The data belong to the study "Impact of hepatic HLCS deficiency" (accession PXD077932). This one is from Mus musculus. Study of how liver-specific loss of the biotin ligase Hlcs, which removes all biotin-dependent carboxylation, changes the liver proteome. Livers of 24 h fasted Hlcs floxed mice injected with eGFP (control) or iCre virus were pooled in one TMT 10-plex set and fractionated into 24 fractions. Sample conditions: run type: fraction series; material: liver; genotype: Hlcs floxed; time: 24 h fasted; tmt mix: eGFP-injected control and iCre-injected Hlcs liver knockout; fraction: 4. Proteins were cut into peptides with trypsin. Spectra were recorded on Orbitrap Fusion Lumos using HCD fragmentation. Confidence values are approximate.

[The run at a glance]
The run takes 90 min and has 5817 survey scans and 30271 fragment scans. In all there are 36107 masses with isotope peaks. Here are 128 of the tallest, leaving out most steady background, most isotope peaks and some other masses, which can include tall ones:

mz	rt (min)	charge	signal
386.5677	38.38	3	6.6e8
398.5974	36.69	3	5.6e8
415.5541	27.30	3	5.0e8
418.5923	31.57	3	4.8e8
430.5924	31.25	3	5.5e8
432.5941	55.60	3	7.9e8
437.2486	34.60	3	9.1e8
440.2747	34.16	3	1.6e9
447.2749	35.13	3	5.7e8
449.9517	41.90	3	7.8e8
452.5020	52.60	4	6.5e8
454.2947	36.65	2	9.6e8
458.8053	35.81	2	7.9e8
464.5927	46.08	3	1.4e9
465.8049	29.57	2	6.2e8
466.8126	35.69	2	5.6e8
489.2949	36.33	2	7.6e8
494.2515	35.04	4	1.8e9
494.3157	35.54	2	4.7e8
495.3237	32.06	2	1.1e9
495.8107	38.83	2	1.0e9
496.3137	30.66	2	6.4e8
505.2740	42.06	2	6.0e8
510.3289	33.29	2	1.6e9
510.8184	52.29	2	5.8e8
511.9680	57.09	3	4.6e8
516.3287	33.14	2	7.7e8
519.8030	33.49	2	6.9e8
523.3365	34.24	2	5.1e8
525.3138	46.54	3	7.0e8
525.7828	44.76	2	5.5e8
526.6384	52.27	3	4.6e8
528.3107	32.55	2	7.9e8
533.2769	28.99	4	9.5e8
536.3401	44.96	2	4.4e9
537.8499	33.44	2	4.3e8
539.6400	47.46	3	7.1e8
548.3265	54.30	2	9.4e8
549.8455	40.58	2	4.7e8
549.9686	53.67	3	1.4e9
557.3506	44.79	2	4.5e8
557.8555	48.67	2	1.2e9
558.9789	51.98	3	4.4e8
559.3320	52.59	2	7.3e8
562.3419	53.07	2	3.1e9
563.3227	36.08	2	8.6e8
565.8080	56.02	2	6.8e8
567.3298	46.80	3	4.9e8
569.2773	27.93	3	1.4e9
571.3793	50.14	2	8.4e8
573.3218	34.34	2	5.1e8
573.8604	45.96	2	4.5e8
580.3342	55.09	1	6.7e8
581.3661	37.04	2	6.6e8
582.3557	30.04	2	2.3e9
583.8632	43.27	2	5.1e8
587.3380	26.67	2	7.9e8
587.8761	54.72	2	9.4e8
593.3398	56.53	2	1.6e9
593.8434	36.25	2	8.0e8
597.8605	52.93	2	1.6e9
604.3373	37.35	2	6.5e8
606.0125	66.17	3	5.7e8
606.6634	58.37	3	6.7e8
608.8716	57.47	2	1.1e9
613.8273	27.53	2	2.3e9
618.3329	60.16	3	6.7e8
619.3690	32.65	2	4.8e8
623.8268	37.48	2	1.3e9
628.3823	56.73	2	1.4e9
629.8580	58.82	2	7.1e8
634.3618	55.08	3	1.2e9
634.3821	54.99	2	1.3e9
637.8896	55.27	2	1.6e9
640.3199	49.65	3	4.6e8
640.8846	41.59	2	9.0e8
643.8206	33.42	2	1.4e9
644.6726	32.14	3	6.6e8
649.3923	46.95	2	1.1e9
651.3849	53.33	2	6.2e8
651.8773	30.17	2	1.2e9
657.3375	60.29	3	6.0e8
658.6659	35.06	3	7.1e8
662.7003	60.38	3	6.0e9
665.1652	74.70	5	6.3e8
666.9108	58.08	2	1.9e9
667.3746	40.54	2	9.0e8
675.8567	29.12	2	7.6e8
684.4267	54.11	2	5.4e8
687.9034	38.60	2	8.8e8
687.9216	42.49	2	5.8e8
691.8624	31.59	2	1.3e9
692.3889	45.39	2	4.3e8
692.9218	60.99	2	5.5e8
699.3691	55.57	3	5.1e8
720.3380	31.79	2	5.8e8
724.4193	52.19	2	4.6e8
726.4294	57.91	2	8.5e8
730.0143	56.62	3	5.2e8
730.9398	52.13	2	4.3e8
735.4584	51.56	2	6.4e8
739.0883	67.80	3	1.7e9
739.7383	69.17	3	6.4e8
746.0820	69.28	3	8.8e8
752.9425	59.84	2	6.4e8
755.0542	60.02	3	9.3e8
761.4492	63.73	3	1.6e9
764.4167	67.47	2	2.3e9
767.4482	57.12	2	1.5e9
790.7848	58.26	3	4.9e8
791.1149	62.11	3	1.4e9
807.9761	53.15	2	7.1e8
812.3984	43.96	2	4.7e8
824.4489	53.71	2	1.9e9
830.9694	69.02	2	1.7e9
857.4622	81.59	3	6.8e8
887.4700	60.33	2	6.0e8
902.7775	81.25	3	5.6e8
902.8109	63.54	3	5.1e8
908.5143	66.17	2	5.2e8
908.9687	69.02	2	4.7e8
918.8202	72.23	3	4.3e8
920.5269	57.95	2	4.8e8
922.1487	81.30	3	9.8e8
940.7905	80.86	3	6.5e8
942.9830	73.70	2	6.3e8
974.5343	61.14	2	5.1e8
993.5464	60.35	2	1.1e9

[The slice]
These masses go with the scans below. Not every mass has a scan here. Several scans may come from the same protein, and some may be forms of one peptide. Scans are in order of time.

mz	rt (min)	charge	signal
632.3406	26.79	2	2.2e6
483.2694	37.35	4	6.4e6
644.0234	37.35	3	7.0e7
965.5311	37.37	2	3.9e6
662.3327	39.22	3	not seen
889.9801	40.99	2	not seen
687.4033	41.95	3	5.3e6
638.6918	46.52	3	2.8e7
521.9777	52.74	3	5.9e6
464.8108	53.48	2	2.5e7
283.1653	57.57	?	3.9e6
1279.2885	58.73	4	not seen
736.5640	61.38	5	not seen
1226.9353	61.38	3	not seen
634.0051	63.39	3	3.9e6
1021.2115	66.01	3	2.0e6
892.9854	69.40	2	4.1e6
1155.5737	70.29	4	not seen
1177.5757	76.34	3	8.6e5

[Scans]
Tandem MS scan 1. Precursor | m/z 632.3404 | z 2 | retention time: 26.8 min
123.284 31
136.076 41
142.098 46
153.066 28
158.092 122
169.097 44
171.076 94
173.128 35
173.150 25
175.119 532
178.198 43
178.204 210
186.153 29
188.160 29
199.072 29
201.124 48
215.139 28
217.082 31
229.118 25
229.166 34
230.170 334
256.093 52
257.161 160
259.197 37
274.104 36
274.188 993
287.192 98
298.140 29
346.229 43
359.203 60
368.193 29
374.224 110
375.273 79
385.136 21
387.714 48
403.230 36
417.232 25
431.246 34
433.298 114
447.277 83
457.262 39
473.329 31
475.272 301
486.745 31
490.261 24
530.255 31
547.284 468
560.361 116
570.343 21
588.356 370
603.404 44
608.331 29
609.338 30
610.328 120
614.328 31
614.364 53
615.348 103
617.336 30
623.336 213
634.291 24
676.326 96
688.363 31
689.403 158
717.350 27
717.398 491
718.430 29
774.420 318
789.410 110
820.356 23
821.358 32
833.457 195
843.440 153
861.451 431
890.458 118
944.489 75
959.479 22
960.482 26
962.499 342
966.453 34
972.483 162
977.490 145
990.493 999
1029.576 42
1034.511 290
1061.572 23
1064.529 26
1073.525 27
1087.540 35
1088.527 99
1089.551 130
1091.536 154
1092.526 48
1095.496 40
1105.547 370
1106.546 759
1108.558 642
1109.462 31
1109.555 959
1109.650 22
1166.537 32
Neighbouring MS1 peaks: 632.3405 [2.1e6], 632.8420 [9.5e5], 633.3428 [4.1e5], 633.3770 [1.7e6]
Fragment assignments: y1 +R (175.119), y2 +V (274.188), y3 +E (403.230), y4 +S (490.261), y5 +G (547.284), y6 +E (676.326), y7 +L (789.410), y8 +T (890.458), y9 +S (977.490), b1 +[+229.1629]-G (287.192), b2 +S (374.224), b3 +T (475.272), b4 +L (588.356), b5 +E (717.398), b6 +G (774.420), b7 +S (861.451), b8 +E (990.493), y1-NH3 (158.092), y2-NH3 (257.161), y5-NH3 (530.255), y9-H2O (959.479), b3-H2O (457.262), b4-H2O (570.343), b7-H2O (843.440), b8-H2O (972.483), a1 (259.197), a2 (346.229), a3 (447.277), a4 (560.361), a5 (689.403), a7 (833.457), a8 (962.499), p-H2O 2+ (623.336), internal SE-H2O (199.072), internal EV-CO (201.124), internal TL (215.139), internal SE (217.082), internal EV (229.118), internal EGS-H2O (256.093), internal EGS (274.104), tag ion (230.170), y9-H2O M+1 (960.482)
Putative peptide: [+229.1629]-GSTLEGSEVR
How sure: 99%

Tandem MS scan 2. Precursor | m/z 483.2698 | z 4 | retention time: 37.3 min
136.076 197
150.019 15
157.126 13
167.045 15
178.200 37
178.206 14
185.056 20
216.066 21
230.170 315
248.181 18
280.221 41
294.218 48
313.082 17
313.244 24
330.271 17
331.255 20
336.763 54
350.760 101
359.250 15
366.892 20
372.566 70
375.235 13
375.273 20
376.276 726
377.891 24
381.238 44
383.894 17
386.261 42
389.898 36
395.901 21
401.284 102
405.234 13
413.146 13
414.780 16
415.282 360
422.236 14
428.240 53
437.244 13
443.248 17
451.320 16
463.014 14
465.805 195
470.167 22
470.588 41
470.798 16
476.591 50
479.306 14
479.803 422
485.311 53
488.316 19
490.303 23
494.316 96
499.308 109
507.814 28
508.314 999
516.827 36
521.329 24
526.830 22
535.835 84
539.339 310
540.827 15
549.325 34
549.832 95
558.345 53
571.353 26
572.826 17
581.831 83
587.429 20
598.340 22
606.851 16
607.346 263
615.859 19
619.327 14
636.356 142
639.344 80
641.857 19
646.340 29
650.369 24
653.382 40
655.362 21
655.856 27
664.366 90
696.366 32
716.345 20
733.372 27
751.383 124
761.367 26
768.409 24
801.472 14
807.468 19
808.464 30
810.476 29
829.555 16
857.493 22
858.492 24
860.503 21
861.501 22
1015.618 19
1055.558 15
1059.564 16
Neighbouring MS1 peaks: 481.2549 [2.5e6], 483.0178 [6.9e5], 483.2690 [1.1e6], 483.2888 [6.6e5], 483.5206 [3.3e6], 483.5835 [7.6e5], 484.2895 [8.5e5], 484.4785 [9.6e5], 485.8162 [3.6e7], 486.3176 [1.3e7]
Fragment assignments: y1 +K[+229.1629] (376.276), y2 +Y (539.339), y3 +N (653.382), y4 +D (768.409), b1 +[+229.1629]-K[+229.1629] (587.429), b1 2+ (294.218), b2 2+ +L (350.760), b3 +E (829.555), b3 2+ (415.282), b4 2+ +E (479.803), b5 +G (1015.618), b5 2+ (508.314), b6 2+ +M[+15.9949] (581.831), b7 2+ +D (639.344), b8 2+ +N (696.366), y1-NH3 (359.250), y2-H2O (521.329), y3-NH3 (636.356), y4-NH3 (751.383), b4-H2O 2+ (470.798), b5-H2O 2+ (499.308), b6-H2O 2+ (572.826), immonium Y (136.076), tag ion (230.170)
Putative peptide: [+229.1629]-K[+229.1629]LEEGM[+15.9949]DNYK[+229.1629]
How sure: 99%

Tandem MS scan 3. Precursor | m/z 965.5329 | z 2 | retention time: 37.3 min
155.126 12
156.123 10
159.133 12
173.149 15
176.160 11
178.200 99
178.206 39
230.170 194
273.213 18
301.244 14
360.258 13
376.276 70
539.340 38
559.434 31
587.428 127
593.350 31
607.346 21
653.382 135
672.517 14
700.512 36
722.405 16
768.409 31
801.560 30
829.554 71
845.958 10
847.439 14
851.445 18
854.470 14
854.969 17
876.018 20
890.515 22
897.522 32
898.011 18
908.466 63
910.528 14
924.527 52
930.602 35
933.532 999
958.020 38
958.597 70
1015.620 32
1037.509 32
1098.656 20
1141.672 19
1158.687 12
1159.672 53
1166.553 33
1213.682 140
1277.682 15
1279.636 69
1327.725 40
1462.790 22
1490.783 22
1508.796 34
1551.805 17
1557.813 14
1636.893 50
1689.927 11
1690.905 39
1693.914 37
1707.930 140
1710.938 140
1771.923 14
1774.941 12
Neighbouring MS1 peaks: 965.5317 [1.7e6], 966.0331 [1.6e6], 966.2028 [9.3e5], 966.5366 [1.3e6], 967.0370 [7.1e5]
The same neutral mass as scan 2, at another charge and at about the same time. Shared peaks include scan 2's b1, b3, b5, y1, y2, y3 and y4.
Fragment assignments: y1 +K[+229.1629] (376.276), y2 +Y (539.340), y3 +N (653.382), y4 +D (768.409), b1 +[+229.1629]-K[+229.1629] (587.428), b2 +L (700.512), b3 +E (829.554), b4 +E (958.597), b5 +G (1015.620), b7 +M[+15.9949]D (1277.682), y5-CH4SO (851.445), y6-CH4SO (908.466), y7-CH4SO (1037.509), y8-CH4SO (1166.553), y9-CH4SO (1279.636), b6-CH4SO (1098.656), b7-CH4SO (1213.682), b8-CH4SO (1327.725), b9-CH4SO (1490.783), a1 (559.434), a2 (672.517), a3 (801.560), a4 (930.602), p-CH4SO 2+ (933.532), tag ion (230.170)
Putative peptide: [+229.1629]-K[+229.1629]LEEGM[+15.9949]DNYK[+229.1629]
How sure: 99%

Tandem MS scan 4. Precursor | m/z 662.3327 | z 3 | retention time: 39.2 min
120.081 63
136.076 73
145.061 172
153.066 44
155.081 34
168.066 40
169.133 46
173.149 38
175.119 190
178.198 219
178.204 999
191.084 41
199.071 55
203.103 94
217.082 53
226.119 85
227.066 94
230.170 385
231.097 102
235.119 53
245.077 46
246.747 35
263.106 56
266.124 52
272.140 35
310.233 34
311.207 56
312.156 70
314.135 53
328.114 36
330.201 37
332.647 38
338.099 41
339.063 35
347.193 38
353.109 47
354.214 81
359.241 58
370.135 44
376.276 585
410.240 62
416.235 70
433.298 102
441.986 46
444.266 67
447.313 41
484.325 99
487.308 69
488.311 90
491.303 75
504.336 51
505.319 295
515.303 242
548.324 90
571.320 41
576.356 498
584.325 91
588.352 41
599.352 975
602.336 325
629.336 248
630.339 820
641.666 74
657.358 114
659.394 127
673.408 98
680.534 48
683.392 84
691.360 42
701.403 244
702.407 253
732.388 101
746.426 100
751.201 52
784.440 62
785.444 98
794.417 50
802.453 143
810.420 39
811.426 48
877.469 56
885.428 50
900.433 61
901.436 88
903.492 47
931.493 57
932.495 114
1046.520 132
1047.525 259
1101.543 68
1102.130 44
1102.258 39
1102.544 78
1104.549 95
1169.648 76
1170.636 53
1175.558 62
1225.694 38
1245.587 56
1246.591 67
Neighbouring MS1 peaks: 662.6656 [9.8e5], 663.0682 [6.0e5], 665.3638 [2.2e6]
Fragment assignments: y1 +K[+229.1629] (376.276), y2 +E (505.319), y3 +A (576.356), y5 +SM[+15.9949] (810.420), b2 +[+229.1629]-EG (416.235), b3 +V (515.303), b4 +S (602.336), b5 +V (701.403), b6 +T (802.453), b7 +E (931.493), b8 +D (1046.520), b9 +E (1175.558), y4-CH4SO (659.394), y5-CH4SO (746.426), b4-H2O (584.325), b5-H2O (683.392), b6-H2O (784.440), a3 (487.308), a5 (673.408), a7 (903.492), tag ion (230.170)
Putative peptide: [+229.1629]-EGVSVTEDESM[+15.9949]AEK[+229.1629]
How sure: 99%

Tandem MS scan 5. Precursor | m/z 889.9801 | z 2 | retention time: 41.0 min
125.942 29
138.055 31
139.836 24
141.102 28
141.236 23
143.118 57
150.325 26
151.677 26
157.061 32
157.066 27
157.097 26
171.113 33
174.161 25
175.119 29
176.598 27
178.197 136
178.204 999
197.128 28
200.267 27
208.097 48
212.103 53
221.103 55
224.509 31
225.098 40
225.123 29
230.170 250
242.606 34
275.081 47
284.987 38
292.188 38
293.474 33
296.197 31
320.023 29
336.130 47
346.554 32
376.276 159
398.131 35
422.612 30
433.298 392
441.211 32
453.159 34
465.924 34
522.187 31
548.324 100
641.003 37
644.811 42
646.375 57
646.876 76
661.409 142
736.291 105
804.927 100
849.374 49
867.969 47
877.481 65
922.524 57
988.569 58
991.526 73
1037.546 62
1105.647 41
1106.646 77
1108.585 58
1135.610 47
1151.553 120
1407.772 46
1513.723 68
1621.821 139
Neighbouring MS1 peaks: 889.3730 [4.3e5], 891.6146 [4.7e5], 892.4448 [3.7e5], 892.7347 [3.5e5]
Fragment assignments: -
Putative peptide: no confident match

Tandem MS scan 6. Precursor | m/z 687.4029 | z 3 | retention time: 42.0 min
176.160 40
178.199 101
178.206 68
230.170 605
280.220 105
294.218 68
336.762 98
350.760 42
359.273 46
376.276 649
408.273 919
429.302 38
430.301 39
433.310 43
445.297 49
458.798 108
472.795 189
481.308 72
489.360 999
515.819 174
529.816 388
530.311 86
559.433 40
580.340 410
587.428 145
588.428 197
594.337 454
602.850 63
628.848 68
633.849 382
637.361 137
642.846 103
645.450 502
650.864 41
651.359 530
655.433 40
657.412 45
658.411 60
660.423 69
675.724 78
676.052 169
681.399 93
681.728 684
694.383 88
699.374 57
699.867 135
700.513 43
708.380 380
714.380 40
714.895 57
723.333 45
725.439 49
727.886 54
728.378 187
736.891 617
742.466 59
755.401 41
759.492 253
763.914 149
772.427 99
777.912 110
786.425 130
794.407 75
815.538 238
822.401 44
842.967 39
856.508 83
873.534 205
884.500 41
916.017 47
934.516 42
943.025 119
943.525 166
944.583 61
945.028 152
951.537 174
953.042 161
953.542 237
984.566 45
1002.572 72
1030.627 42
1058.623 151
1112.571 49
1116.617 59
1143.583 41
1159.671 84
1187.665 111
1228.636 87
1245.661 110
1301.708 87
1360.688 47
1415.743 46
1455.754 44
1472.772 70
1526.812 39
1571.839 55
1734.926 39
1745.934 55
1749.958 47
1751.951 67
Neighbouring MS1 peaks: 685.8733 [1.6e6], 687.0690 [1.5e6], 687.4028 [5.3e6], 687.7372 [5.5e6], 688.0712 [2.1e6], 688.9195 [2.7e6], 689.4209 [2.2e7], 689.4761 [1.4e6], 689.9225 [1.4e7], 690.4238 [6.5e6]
Fragment assignments: y1 +K[+229.1629] (376.276), y2 +L (489.360), y3 +V (588.428), y4 +G (645.450), y5 +N (759.492), y6 +N (873.534), y7 +E (1002.572), y8 +N (1116.617), y9 +E (1245.661), y10 +D (1360.688), b1 +[+229.1629]-K[+229.1629] (587.428), b1 2+ (294.218), b2 +I (700.513), b2 2+ (350.760), b3 +D (815.538), b3 2+ (408.273), b4 +E (944.583), b4 2+ (472.795), b5 +N (1058.623), b5 2+ (529.816), b6 +E (1187.665), b6 2+ (594.337), b7 +N (1301.708), b7 2+ (651.359), b8 +N (1415.743), b8 2+ (708.380), b9 +G (1472.772), b9 2+ (736.891), b10 +V (1571.839), b10 2+ (786.425), b11 2+ +L (842.967), y5-NH3 (742.466), y6-NH3 (856.508), y7-H2O (984.566), y9-NH3 (1228.636), b7-NH3 2+ (642.846), b8-H2O 2+ (699.374), b8-NH3 2+ (699.867), b9-NH3 (1455.754), b9-H2O 2+ (727.886), b9-NH3 2+ (728.378), b10-NH3 2+ (777.912), a1 (559.433), a5 (1030.627), a6 (1159.671), p-H2O 3+ (681.399), p-NH3 3+ (681.728), tag ion (230.170)
Putative peptide: [+229.1629]-K[+229.1629]IDENENNGVLK[+229.1629]
How sure: 99%

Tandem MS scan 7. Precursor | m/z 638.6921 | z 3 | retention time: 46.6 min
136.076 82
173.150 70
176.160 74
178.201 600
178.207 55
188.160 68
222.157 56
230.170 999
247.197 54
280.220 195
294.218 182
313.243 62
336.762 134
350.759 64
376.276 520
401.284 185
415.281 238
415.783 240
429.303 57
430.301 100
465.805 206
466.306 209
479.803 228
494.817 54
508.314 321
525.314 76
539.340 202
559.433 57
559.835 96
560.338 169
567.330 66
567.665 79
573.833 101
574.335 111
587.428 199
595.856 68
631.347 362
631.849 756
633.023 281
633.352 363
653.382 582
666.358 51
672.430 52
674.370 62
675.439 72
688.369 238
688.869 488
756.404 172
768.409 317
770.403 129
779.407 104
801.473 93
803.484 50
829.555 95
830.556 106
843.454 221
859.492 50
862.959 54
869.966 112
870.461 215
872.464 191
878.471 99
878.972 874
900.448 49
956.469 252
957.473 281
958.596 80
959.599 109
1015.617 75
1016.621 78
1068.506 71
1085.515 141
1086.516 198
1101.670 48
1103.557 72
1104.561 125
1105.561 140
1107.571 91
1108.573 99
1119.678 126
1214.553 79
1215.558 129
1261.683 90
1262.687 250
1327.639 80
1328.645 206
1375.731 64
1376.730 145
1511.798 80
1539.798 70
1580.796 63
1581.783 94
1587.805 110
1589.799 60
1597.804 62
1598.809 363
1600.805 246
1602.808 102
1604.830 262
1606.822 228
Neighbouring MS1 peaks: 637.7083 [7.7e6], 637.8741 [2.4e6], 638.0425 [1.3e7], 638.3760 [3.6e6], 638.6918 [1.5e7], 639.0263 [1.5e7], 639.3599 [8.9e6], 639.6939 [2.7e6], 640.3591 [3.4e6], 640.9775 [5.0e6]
Relative to scan 2, the neutral mass is about 16.00 Da lighter. Shared peaks include that scan's b3 2+, b4 2+, b5, b5 2+, y1, y2, y3 and y4. Shifted by that mass, divided by the ion's charge: scan 2's b6 2+ to 573.833, b7 2+ to 631.347, b8 2+ to 688.369.
Fragment assignments: y1 +K[+229.1629] (376.276), y2 +Y (539.340), y3 +N (653.382), y4 +D (768.409), y6 +GM (956.469), y7 +E (1085.515), y8 +E (1214.553), y9 +L (1327.639), b1 +[+229.1629]-K[+229.1629] (587.428), b1 2+ (294.218), b2 2+ +L (350.759), b3 +E (829.555), b3 2+ (415.281), b4 +E (958.596), b4 2+ (479.803), b5 +G (1015.617), b5 2+ (508.314), b6 2+ +M (573.833), b7 +D (1261.683), b7 2+ (631.347), b8 +N (1375.731), b8 2+ (688.369), a1 (559.433), immonium Y (136.076), tag ion (230.170), b3 2+ M+1 (415.783), b6 2+ M+1 (574.335), y6 M+1 (957.473), b5 M+1 (1016.621)
Putative peptide: [+229.1629]-K[+229.1629]LEEGMDNYK[+229.1629]
How sure: 99%

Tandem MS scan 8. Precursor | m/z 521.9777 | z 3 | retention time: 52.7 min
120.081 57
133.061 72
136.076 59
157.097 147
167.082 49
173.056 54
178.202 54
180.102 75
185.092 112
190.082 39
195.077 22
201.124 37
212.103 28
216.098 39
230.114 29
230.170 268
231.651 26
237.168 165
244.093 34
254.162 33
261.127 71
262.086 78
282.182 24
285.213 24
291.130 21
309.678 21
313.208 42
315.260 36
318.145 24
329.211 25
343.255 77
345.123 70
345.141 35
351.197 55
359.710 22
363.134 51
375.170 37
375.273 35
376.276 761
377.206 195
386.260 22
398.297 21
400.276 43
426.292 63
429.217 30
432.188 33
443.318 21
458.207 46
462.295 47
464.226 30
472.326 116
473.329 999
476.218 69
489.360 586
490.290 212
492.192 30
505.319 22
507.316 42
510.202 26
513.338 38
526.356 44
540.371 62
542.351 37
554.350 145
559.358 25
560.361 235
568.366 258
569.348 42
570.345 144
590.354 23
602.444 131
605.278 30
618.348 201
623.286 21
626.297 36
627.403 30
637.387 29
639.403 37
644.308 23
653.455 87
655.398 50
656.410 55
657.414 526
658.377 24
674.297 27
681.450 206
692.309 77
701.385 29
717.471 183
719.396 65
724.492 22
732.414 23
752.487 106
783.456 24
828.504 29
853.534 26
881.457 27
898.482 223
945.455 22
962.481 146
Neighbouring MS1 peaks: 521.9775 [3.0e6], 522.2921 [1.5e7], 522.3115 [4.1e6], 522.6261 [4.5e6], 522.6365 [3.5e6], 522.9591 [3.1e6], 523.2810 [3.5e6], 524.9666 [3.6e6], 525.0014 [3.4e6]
Fragment assignments: y1 +K[+229.1629] (376.276), y2 +I (489.360), y3 +I (602.444), y4 +D (717.471), b1 +[+229.1629]-M[+15.9949] (377.206), b2 +L (490.290), b3 +Q (618.348), b4 +T (719.396), b6 +QD (962.481), y5-NH3 (828.504), b2-CH4SO (426.292), b3-CH4SO (554.350), b4-CH4SO (655.398), b4-H2O (701.385), b5-CH4SO (783.456), b6-CH4SO (898.482), b6-NH3 (945.455), a2 (462.295), a3 (590.354), internal TQD (345.141), tag ion (230.170)
Putative peptide: [+229.1629]-M[+15.9949]LQTQDIIK[+229.1629]
How sure: 99%

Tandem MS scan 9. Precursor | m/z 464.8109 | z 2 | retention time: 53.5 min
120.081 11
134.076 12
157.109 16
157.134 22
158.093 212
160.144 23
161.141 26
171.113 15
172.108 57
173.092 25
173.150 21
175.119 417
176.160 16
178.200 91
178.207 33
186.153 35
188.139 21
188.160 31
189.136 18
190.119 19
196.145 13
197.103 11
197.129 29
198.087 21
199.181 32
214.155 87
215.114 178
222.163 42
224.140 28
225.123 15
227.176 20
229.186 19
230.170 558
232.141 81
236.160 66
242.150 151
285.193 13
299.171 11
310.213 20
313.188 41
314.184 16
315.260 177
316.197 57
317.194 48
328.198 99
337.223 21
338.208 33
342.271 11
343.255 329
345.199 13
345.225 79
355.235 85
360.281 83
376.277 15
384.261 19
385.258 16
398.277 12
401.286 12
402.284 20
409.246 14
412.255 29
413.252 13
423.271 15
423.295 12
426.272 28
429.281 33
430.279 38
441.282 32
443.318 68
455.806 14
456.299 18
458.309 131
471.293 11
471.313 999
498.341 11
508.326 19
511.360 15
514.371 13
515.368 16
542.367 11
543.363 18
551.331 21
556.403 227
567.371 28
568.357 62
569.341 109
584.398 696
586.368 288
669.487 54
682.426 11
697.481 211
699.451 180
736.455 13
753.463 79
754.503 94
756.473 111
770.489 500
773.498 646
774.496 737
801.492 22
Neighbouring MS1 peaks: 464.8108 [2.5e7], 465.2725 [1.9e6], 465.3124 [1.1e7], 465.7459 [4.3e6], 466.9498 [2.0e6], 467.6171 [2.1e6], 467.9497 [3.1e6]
Fragment assignments: y1 +R (175.119), y2 +G (232.141), y3 +I (345.225), y4 +L (458.309), y6 +AG (586.368), b1 +[+229.1629]-L (343.255), b3 +AG (471.313), b4 +L (584.398), b5 +I (697.481), b6 +G (754.503), y1-H2O (157.109), y1-NH3 (158.093), y2-NH3 (215.114), y3-NH3 (328.198), y4-NH3 (441.282), y6-NH3 (569.341), a1 (315.260), a3 (443.318), a4 (556.403), a5 (669.487), p-H2O 2+ (455.806), p-NH3 2+ (456.299), internal GL (171.113), internal LI-CO (199.181), internal LI (227.176), internal AGL (242.150), internal AGLI (355.235), tag ion (230.170)
Putative peptide: [+229.1629]-LAGLIGR
How sure: 45%
Also possible: [+229.1629]-LAGLLGR (prob. 45%)
Mass alone cannot separate the I and L versions.

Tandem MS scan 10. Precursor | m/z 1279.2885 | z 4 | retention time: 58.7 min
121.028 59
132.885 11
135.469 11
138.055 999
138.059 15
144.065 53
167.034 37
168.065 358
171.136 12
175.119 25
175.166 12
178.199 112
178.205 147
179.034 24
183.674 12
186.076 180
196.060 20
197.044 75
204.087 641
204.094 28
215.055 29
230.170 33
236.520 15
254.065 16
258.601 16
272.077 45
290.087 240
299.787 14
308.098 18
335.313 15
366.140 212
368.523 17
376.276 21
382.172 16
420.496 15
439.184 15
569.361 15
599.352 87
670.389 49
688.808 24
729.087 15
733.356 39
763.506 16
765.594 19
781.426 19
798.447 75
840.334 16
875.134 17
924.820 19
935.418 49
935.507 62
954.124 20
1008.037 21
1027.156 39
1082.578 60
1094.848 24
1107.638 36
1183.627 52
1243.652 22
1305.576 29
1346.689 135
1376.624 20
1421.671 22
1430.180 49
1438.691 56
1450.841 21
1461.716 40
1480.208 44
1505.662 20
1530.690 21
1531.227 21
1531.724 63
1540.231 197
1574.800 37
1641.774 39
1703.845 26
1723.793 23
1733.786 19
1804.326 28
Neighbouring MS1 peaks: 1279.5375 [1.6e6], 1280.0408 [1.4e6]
Fragment assignments: y1 +R (175.119), y5 (599.352), y6 +A (670.389), y7 +Q (798.447), y8 +H (935.507), y9 +F (1082.578), y10 +T (1183.627), y11 +Y (1346.689), y12 +D (1461.716), y13 +I (1574.800), y14 +E (1703.845), b13 (1530.690), y7-NH3 (781.426), HexNAc fragment (138.055), HexNAc fragment (144.065), HexNAc-2H2O (168.065), HexNAc-H2O (186.076), HexNAc (204.087), NeuGc-H2O (290.087), NeuGc (308.098), HexHexNAc (366.140), Y1 3+ (1027.156), Y2 3+ (1094.848), Y0 2+ (1438.691), Y1 2+ (1540.231), Y2 2+ (1641.774), tag ion (230.170)
Putative peptide: [+229.1629]-AN[+2236.7623]DSDQGANAEIDYTFHQAPEVVR with an M+1 precursor
How sure: 90%

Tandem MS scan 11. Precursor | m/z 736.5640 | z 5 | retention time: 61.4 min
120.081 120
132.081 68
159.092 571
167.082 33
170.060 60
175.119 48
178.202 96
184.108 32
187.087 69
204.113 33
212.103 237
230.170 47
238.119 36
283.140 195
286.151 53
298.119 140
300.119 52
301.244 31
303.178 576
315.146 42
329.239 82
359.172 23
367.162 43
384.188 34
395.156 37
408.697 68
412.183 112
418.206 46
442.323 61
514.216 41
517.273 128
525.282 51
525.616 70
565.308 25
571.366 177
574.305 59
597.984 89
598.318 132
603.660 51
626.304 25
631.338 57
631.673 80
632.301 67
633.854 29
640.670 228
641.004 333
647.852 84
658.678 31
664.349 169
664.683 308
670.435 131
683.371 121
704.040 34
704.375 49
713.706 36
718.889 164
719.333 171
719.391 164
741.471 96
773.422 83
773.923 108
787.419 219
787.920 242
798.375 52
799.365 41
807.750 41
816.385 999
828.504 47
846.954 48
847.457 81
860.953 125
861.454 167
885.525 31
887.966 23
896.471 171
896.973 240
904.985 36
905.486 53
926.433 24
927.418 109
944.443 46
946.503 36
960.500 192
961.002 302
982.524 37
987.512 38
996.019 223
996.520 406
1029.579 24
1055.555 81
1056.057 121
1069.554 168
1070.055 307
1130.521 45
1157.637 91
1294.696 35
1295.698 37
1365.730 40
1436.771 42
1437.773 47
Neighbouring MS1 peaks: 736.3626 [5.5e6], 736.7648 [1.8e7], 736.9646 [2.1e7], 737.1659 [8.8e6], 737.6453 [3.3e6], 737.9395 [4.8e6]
Fragment assignments: y1 +R (175.119), y2 +Q (303.178), y3 +D (418.206), y4 +V (517.273), y5 +D (632.301), y6 +S (719.333), y7 +P (816.385), y7 2+ (408.697), y8 +Q (944.443), y9 +W (1130.521), b1 +[+229.1629]-V (329.239), b2 +L (442.323), b3 +E (571.366), b4 +V (670.435), b5 +A (741.471), b6 +S (828.504), b7 +G (885.525), b9 +SG (1029.579), b10 +Q (1157.637), b11 +H (1294.696), b11 2+ (647.852), b12 +A (1365.730), b12 2+ (683.371), b13 +A (1436.771), b13 2+ (718.889), b14 2+ +H (787.419), b14 3+ (525.282), b15 2+ +F (860.953), b15 3+ (574.305), b16 2+ +A (896.471), b16 3+ (597.984), b17 2+ +Q (960.500), b17 3+ (640.670), b18 2+ +A (996.019), b18 3+ (664.349), b19 2+ +F (1069.554), y2-NH3 (286.151), y7-H2O (798.375), y7-NH3 (799.365), y8-H2O (926.433), y8-NH3 (927.418), b16-NH3 2+ (887.966), a1 (301.244), internal PN-CO (184.108), internal PN (212.103), internal PNA (283.140), internal PSD (300.119), internal WQ (315.146), internal FPN (359.172), internal PNAE (412.183), internal PSDVD (514.216), immonium F (120.081), immonium W (159.092), tag ion (230.170), b14 3+ M+1 (525.616), b16 3+ M+1 (598.318), b17 3+ M+1 (641.004), b18 3+ M+1 (664.683), b13 2+ M+1 (719.391), b14 2+ M+1 (787.920), b15 2+ M+1 (861.454), b16 2+ M+1 (896.973), b17 2+ M+1 (961.002), b18 2+ M+1 (996.520), b19 2+ M+1 (1070.055), b11 M+1 (1295.698), b13 M+1 (1437.773)
Putative peptide: [+229.1629]-VLEVASGSGQHAAHFAQAFPNAEWQPSDVDQR
How sure: 99%

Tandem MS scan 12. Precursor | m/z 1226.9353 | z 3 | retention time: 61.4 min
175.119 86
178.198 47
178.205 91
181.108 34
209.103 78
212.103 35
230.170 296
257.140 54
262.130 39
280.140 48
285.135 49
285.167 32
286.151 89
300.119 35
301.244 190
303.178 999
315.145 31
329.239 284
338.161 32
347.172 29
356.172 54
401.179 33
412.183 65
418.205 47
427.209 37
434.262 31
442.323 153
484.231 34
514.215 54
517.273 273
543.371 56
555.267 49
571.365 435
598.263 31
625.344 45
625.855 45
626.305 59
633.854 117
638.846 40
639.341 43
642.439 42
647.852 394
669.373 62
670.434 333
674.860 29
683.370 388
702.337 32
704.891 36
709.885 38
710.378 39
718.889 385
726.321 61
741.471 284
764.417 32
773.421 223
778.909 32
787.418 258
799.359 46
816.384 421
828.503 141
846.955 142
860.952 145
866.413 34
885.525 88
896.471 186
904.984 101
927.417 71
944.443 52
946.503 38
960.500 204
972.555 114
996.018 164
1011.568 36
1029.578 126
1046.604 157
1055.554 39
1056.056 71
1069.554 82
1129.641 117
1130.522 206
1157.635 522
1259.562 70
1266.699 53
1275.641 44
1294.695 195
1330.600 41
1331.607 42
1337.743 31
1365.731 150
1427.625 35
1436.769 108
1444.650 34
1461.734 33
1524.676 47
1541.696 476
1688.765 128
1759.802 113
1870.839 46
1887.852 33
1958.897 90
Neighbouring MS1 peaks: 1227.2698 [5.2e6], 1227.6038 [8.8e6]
Same neutral mass as scan 11, at another charge and at about the same time. Recurring here: that scan's b19 2+, y1, y2, y3, y4, y7, y8 and y9.
Fragment assignments: y1 +R (175.119), y2 +Q (303.178), y3 +D (418.205), y4 +V (517.273), y7 +PSD (816.384), y8 +Q (944.443), y9 +W (1130.522), y10 +E (1259.562), y11 +A (1330.600), y12 +N (1444.650), y13 +P (1541.696), y14 +F (1688.765), y15 +A (1759.802), y16 +Q (1887.852), y17 +A (1958.897), b1 +[+229.1629]-V (329.239), b2 +L (442.323), b3 +E (571.365), b4 +V (670.434), b5 +A (741.471), b6 +S (828.503), b7 +G (885.525), b8 +S (972.555), b9 +G (1029.578), b10 +Q (1157.635), b11 +H (1294.695), b11 2+ (647.852), b12 +A (1365.731), b12 2+ (683.370), b13 +A (1436.769), b13 2+ (718.889), b14 2+ +H (787.418), b15 2+ +F (860.952), b16 2+ +A (896.471), b17 2+ +Q (960.500), b18 2+ +A (996.018), b19 2+ +F (1069.554), y2-H2O (285.167), y2-NH3 (286.151), y3-NH3 (401.179), y7-NH3 (799.359), y8-NH3 (927.417), y12-NH3 (1427.625), y13-NH3 (1524.676), y16-NH3 (1870.839), b9-H2O (1011.568), b11-H2O 2+ (638.846), b11-NH3 2+ (639.341), b12-NH3 2+ (674.860), b13-H2O 2+ (709.885), b13-NH3 2+ (710.378), b14-NH3 2+ (778.909), a1 (301.244), a3 (543.371), a4 (642.439), a10 (1129.641), a11 (1266.699), a12 (1337.743), internal HA-CO (181.108), internal HA (209.103), internal PN (212.103), internal HF-CO (257.140), internal HAA (280.140), internal HF (285.135), internal PSD (300.119), internal WQ (315.145), internal FAQ (347.172), internal AHF (356.172), internal PNAE (412.183), internal AAHF (427.209), internal HFAQ (484.231), internal PSDVD (514.215), internal PNAEW (598.263), internal PNAEWQ (726.321), tag ion (230.170), y11 M+1 (1331.607)
Putative peptide: [+229.1629]-VLEVASGSGQHAAHFAQAFPNAEWQPSDVDQR
How sure: 99%

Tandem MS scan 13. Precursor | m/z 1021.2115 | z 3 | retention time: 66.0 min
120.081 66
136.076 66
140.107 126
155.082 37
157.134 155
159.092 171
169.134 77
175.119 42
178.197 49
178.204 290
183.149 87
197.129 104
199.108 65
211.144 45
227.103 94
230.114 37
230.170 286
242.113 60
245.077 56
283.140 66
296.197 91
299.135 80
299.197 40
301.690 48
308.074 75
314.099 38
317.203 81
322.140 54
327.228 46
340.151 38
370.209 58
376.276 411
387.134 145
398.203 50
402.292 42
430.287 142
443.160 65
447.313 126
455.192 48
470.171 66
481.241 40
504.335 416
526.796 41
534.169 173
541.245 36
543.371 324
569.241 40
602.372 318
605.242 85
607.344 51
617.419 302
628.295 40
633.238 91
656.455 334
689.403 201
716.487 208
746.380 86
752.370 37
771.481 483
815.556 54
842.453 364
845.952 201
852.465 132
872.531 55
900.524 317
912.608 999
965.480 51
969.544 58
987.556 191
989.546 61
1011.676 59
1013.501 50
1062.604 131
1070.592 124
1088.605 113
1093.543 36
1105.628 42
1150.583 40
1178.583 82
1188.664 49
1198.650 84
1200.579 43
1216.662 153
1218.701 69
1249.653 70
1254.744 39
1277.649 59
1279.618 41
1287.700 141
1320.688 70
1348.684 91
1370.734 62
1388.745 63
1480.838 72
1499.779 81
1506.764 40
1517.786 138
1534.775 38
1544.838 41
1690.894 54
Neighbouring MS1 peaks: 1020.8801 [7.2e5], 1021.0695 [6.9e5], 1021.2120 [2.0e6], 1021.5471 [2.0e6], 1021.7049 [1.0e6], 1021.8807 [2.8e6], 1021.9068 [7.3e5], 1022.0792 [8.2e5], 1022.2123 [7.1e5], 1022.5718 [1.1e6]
Fragment assignments: y1 +K[+229.1629] (376.276), y2 +A (447.313), y3 +G (504.335), y4 +L (617.419), y5 +V (716.487), y6 +V (815.556), y7 +P (912.608), y8 +V (1011.676), y12 (1544.838), b1 +[+229.1629]-S (317.203), b2 +I (430.287), b3 +L (543.371), b4 +I (656.455), b5 +D (771.481), b6 +E (900.524), b7 +S (987.556), b8 +T (1088.605), b9 +Q (1216.662), b10 +A (1287.700), b11 +T (1388.745), b12 +E (1517.786), y10-CH4SO (1254.744), y12-CH4SO (1480.838), b7-H2O (969.544), b8-H2O (1070.592), b9-H2O (1198.650), b11-H2O (1370.734), b12-H2O (1499.779), a2 (402.292), a6 (872.531), a9 (1188.664), internal VP-CO (169.134), internal VP (197.129), internal EP-CO (199.108), internal EP (227.103), internal TQ (230.114), internal DE (245.077), internal VPV (296.197), internal C[+57.0215]M[+15.9949] (308.074), internal PEC[+57.0215] (387.134), internal PEC[+57.0215]M[+15.9949] (534.169), internal PEC[+57.0215]M[+15.9949]V (633.238), tag ion (230.170)
Putative peptide: [+229.1629]-SILIDESTQATEPEC[+57.0215]M[+15.9949]VPVVLGAK[+229.1629]
How sure: 99%

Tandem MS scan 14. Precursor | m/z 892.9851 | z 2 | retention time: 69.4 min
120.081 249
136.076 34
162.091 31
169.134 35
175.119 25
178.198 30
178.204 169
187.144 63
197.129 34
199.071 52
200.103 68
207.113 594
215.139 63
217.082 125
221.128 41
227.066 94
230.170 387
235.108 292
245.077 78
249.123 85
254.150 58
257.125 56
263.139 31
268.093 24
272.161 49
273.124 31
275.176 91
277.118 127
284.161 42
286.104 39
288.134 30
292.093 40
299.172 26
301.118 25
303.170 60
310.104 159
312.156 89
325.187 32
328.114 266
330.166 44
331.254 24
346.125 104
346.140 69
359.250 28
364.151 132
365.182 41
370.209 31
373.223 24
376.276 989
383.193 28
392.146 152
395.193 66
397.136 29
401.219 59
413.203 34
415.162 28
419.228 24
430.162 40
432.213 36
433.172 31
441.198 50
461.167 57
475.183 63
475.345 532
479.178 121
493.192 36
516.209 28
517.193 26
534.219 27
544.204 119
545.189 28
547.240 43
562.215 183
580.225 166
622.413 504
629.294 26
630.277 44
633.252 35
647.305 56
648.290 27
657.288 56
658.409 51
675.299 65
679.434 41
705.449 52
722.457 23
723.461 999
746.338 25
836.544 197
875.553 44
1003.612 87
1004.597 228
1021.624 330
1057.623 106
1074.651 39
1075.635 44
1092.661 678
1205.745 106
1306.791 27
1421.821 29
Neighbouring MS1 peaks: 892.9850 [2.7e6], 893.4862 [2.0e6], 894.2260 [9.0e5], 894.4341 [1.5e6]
Fragment assignments: y1 +K[+229.1629] (376.276), y2 +V (475.345), y3 +F (622.413), y4 +T (723.461), y5 +I (836.544), y7 +QG (1021.624), y8 +A (1092.661), y9 +I (1205.745), y10 +T (1306.791), y11 +D (1421.821), b2 +SF (235.108), b3 +E (364.151), b4 +D (479.178), b5 +T (580.225), y1-NH3 (359.250), y4-H2O (705.449), y6-H2O (875.553), y7-H2O (1003.612), y7-NH3 (1004.597), y8-H2O (1074.651), y8-NH3 (1075.635), b3-H2O (346.140), b4-H2O (461.167), b5-H2O (562.215), b6-H2O (675.299), b7-H2O (746.338), a2 (207.113), internal TI-CO (187.144), internal TI-H2O (197.129), internal DT-H2O (199.071), internal AQ (200.103), internal TI (215.139), internal DT (217.082), internal TF-CO (221.128), internal ED-H2O (227.066), internal ED (245.077), internal TF (249.123), internal GIT-H2O (254.150), internal AQG (257.125), internal GIT (272.161), internal FE (277.118), internal QGI (299.172), internal DTI-H2O (312.156), internal EDT-H2O (328.114), internal DTI (330.166), internal EDT (346.125), internal IAQG (370.209), internal FED (392.146), internal GITF (419.228), internal FEDT (493.192), immonium F (120.081), tag ion (230.170)
Putative peptide: SFEDTIAQGITFVK[+229.1629]
How sure: 99%

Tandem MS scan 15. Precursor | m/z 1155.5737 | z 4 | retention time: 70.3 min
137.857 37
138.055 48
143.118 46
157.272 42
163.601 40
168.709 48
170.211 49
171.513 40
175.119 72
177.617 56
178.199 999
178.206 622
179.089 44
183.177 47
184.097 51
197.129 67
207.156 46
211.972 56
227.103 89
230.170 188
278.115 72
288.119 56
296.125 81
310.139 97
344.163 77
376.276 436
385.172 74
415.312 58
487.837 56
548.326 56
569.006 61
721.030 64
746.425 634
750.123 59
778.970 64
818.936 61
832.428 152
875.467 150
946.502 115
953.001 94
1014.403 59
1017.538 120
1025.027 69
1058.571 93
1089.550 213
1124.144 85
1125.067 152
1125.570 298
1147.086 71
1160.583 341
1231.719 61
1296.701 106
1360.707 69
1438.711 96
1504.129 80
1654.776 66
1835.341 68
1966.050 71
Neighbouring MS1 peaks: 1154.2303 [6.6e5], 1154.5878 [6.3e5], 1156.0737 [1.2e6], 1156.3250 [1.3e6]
Fragment assignments: y1 +K[+229.1629] (376.276), y3 +GD (548.326), y5 +PT (746.425), y6 +E (875.467), y7 +A (946.502), y8 +A (1017.538), y11 +PVM[+15.9949] (1360.707), b7 (1058.571), b12 2+ (832.428), b14 2+ +LQ (953.001), b16 2+ +GS (1025.027), b17 2+ +E (1089.550), b18 2+ +A (1125.067), b19 2+ +A (1160.583), y11-CH4SO (1296.701), internal SEA (288.119), internal PVM[+15.9949] (344.163), internal PSEA (385.172), tag ion (230.170), b18 2+ M+1 (1125.570)
Putative peptide: [+229.1629]-DLESLRDYVQSQLQGSEAAPETVEPSEAPVM[+15.9949]AAEPTGDK[+229.1629]
How sure: 90%

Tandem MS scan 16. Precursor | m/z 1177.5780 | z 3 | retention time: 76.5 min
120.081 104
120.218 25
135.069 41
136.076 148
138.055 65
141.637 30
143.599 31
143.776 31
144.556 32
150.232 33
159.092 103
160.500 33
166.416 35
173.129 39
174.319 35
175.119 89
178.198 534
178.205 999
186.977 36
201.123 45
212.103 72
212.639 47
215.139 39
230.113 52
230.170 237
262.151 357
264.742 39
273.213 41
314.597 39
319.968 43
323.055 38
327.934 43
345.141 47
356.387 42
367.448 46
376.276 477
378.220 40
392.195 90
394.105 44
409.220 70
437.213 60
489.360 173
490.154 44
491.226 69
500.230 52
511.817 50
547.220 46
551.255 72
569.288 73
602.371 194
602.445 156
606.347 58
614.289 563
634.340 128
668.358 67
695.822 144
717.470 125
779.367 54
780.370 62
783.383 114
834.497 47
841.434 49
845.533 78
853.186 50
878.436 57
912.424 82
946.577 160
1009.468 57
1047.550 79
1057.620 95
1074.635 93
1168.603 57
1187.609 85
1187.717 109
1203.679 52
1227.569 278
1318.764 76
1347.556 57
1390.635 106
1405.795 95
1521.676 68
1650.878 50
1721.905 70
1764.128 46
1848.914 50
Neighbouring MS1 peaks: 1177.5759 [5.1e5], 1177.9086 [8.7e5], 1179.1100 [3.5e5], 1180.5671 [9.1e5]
Fragment assignments: y1 +K[+229.1629] (376.276), y2 +I (489.360), y3 +I (602.445), y4 +D (717.470), y5 +Q (845.533), y6 +T (946.577), y7 +Q (1074.635), y8 +L (1187.717), y9 +M (1318.764), y10 +S (1405.795), y12 +NM (1650.878), b3 +[+229.1629]-DHS (569.288), b4 +V (668.358), b5 +D (783.383), b5 2+ (392.195), b6 +E (912.424), b7 2+ +S (500.230), b9 +LD (1227.569), b9 2+ (614.289), b10 +Y (1390.635), b10 2+ (695.822), b11 +M (1521.676), y7-NH3 (1057.620), b7-H2O 2+ (491.226), internal SL-CO (173.129), internal SL (201.123), internal QT-H2O (212.103), internal QT (230.113), internal TQD (345.141), immonium Y (136.076), immonium W (159.092), tag ion (230.170)
Putative peptide: [+229.1629]-DHSVDESLDYMATWNMSMLQTQDIIK[+229.1629] with an M+1 precursor
How sure: 99%

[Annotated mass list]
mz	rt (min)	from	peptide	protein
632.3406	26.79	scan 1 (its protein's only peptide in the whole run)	[+229.1629]-GSTLEGSEVR	Eif2d (rests on one peptide)
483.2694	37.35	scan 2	[+229.1629]-K[+229.1629]LEEGM[+15.9949]DNYK[+229.1629]	Gsto1
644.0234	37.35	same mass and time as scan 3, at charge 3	[+229.1629]-K[+229.1629]LEEGM[+15.9949]DNYK[+229.1629]	Gsto1
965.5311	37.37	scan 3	[+229.1629]-K[+229.1629]LEEGM[+15.9949]DNYK[+229.1629]	Gsto1
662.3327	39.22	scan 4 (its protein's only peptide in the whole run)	[+229.1629]-EGVSVTEDESM[+15.9949]AEK[+229.1629]	Pus10 (rests on one peptide)
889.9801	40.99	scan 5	unknown	-
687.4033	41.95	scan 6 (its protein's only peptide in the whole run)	[+229.1629]-K[+229.1629]IDENENNGVLK[+229.1629]	Dcaf8 (rests on one peptide)
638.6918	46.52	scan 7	[+229.1629]-K[+229.1629]LEEGMDNYK[+229.1629]	Gsto1
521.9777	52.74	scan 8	[+229.1629]-M[+15.9949]LQTQDIIK[+229.1629]	Ech1
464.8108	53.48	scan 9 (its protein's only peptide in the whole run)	[+229.1629]-LAGLIGR (I or L uncertain)	Bmp7 (or a close relative) (rests on one peptide)
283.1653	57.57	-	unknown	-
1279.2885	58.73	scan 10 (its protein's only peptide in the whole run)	[+229.1629]-AN[+2236.7623]DSDQGANAEIDYTFHQAPEVVR with an M+1 precursor	Pcdh1 (rests on one peptide)
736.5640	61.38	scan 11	[+229.1629]-VLEVASGSGQHAAHFAQAFPNAEWQPSDVDQR	Mettl26
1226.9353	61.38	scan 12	[+229.1629]-VLEVASGSGQHAAHFAQAFPNAEWQPSDVDQR	Mettl26
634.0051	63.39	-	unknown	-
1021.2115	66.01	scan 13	[+229.1629]-SILIDESTQATEPEC[+57.0215]M[+15.9949]VPVVLGAK[+229.1629]	Upf1
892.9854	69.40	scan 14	SFEDTIAQGITFVK[+229.1629]	Txndc5
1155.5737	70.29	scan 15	[+229.1629]-DLESLRDYVQSQLQGSEAAPETVEPSEAPVM[+15.9949]AAEPTGDK[+229.1629]	Txndc5
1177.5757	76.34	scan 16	[+229.1629]-DHSVDESLDYMATWNMSMLQTQDIIK[+229.1629] with an M+1 precursor	Ech1

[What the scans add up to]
- Scans 8 and 16: 2 peptides of Delta(3,5)-Delta(2,4)-dienoyl-CoA isomerase, mitochondrial (Ech1, O35459). These scans cover residues 283-308 of its 327 residues.
- Scans 14 and 15: 2 peptides of Thioredoxin domain-containing protein 5 (Txndc5, Q91W90). These scans cover residues 268-306 and 316-329 of its 417 residues.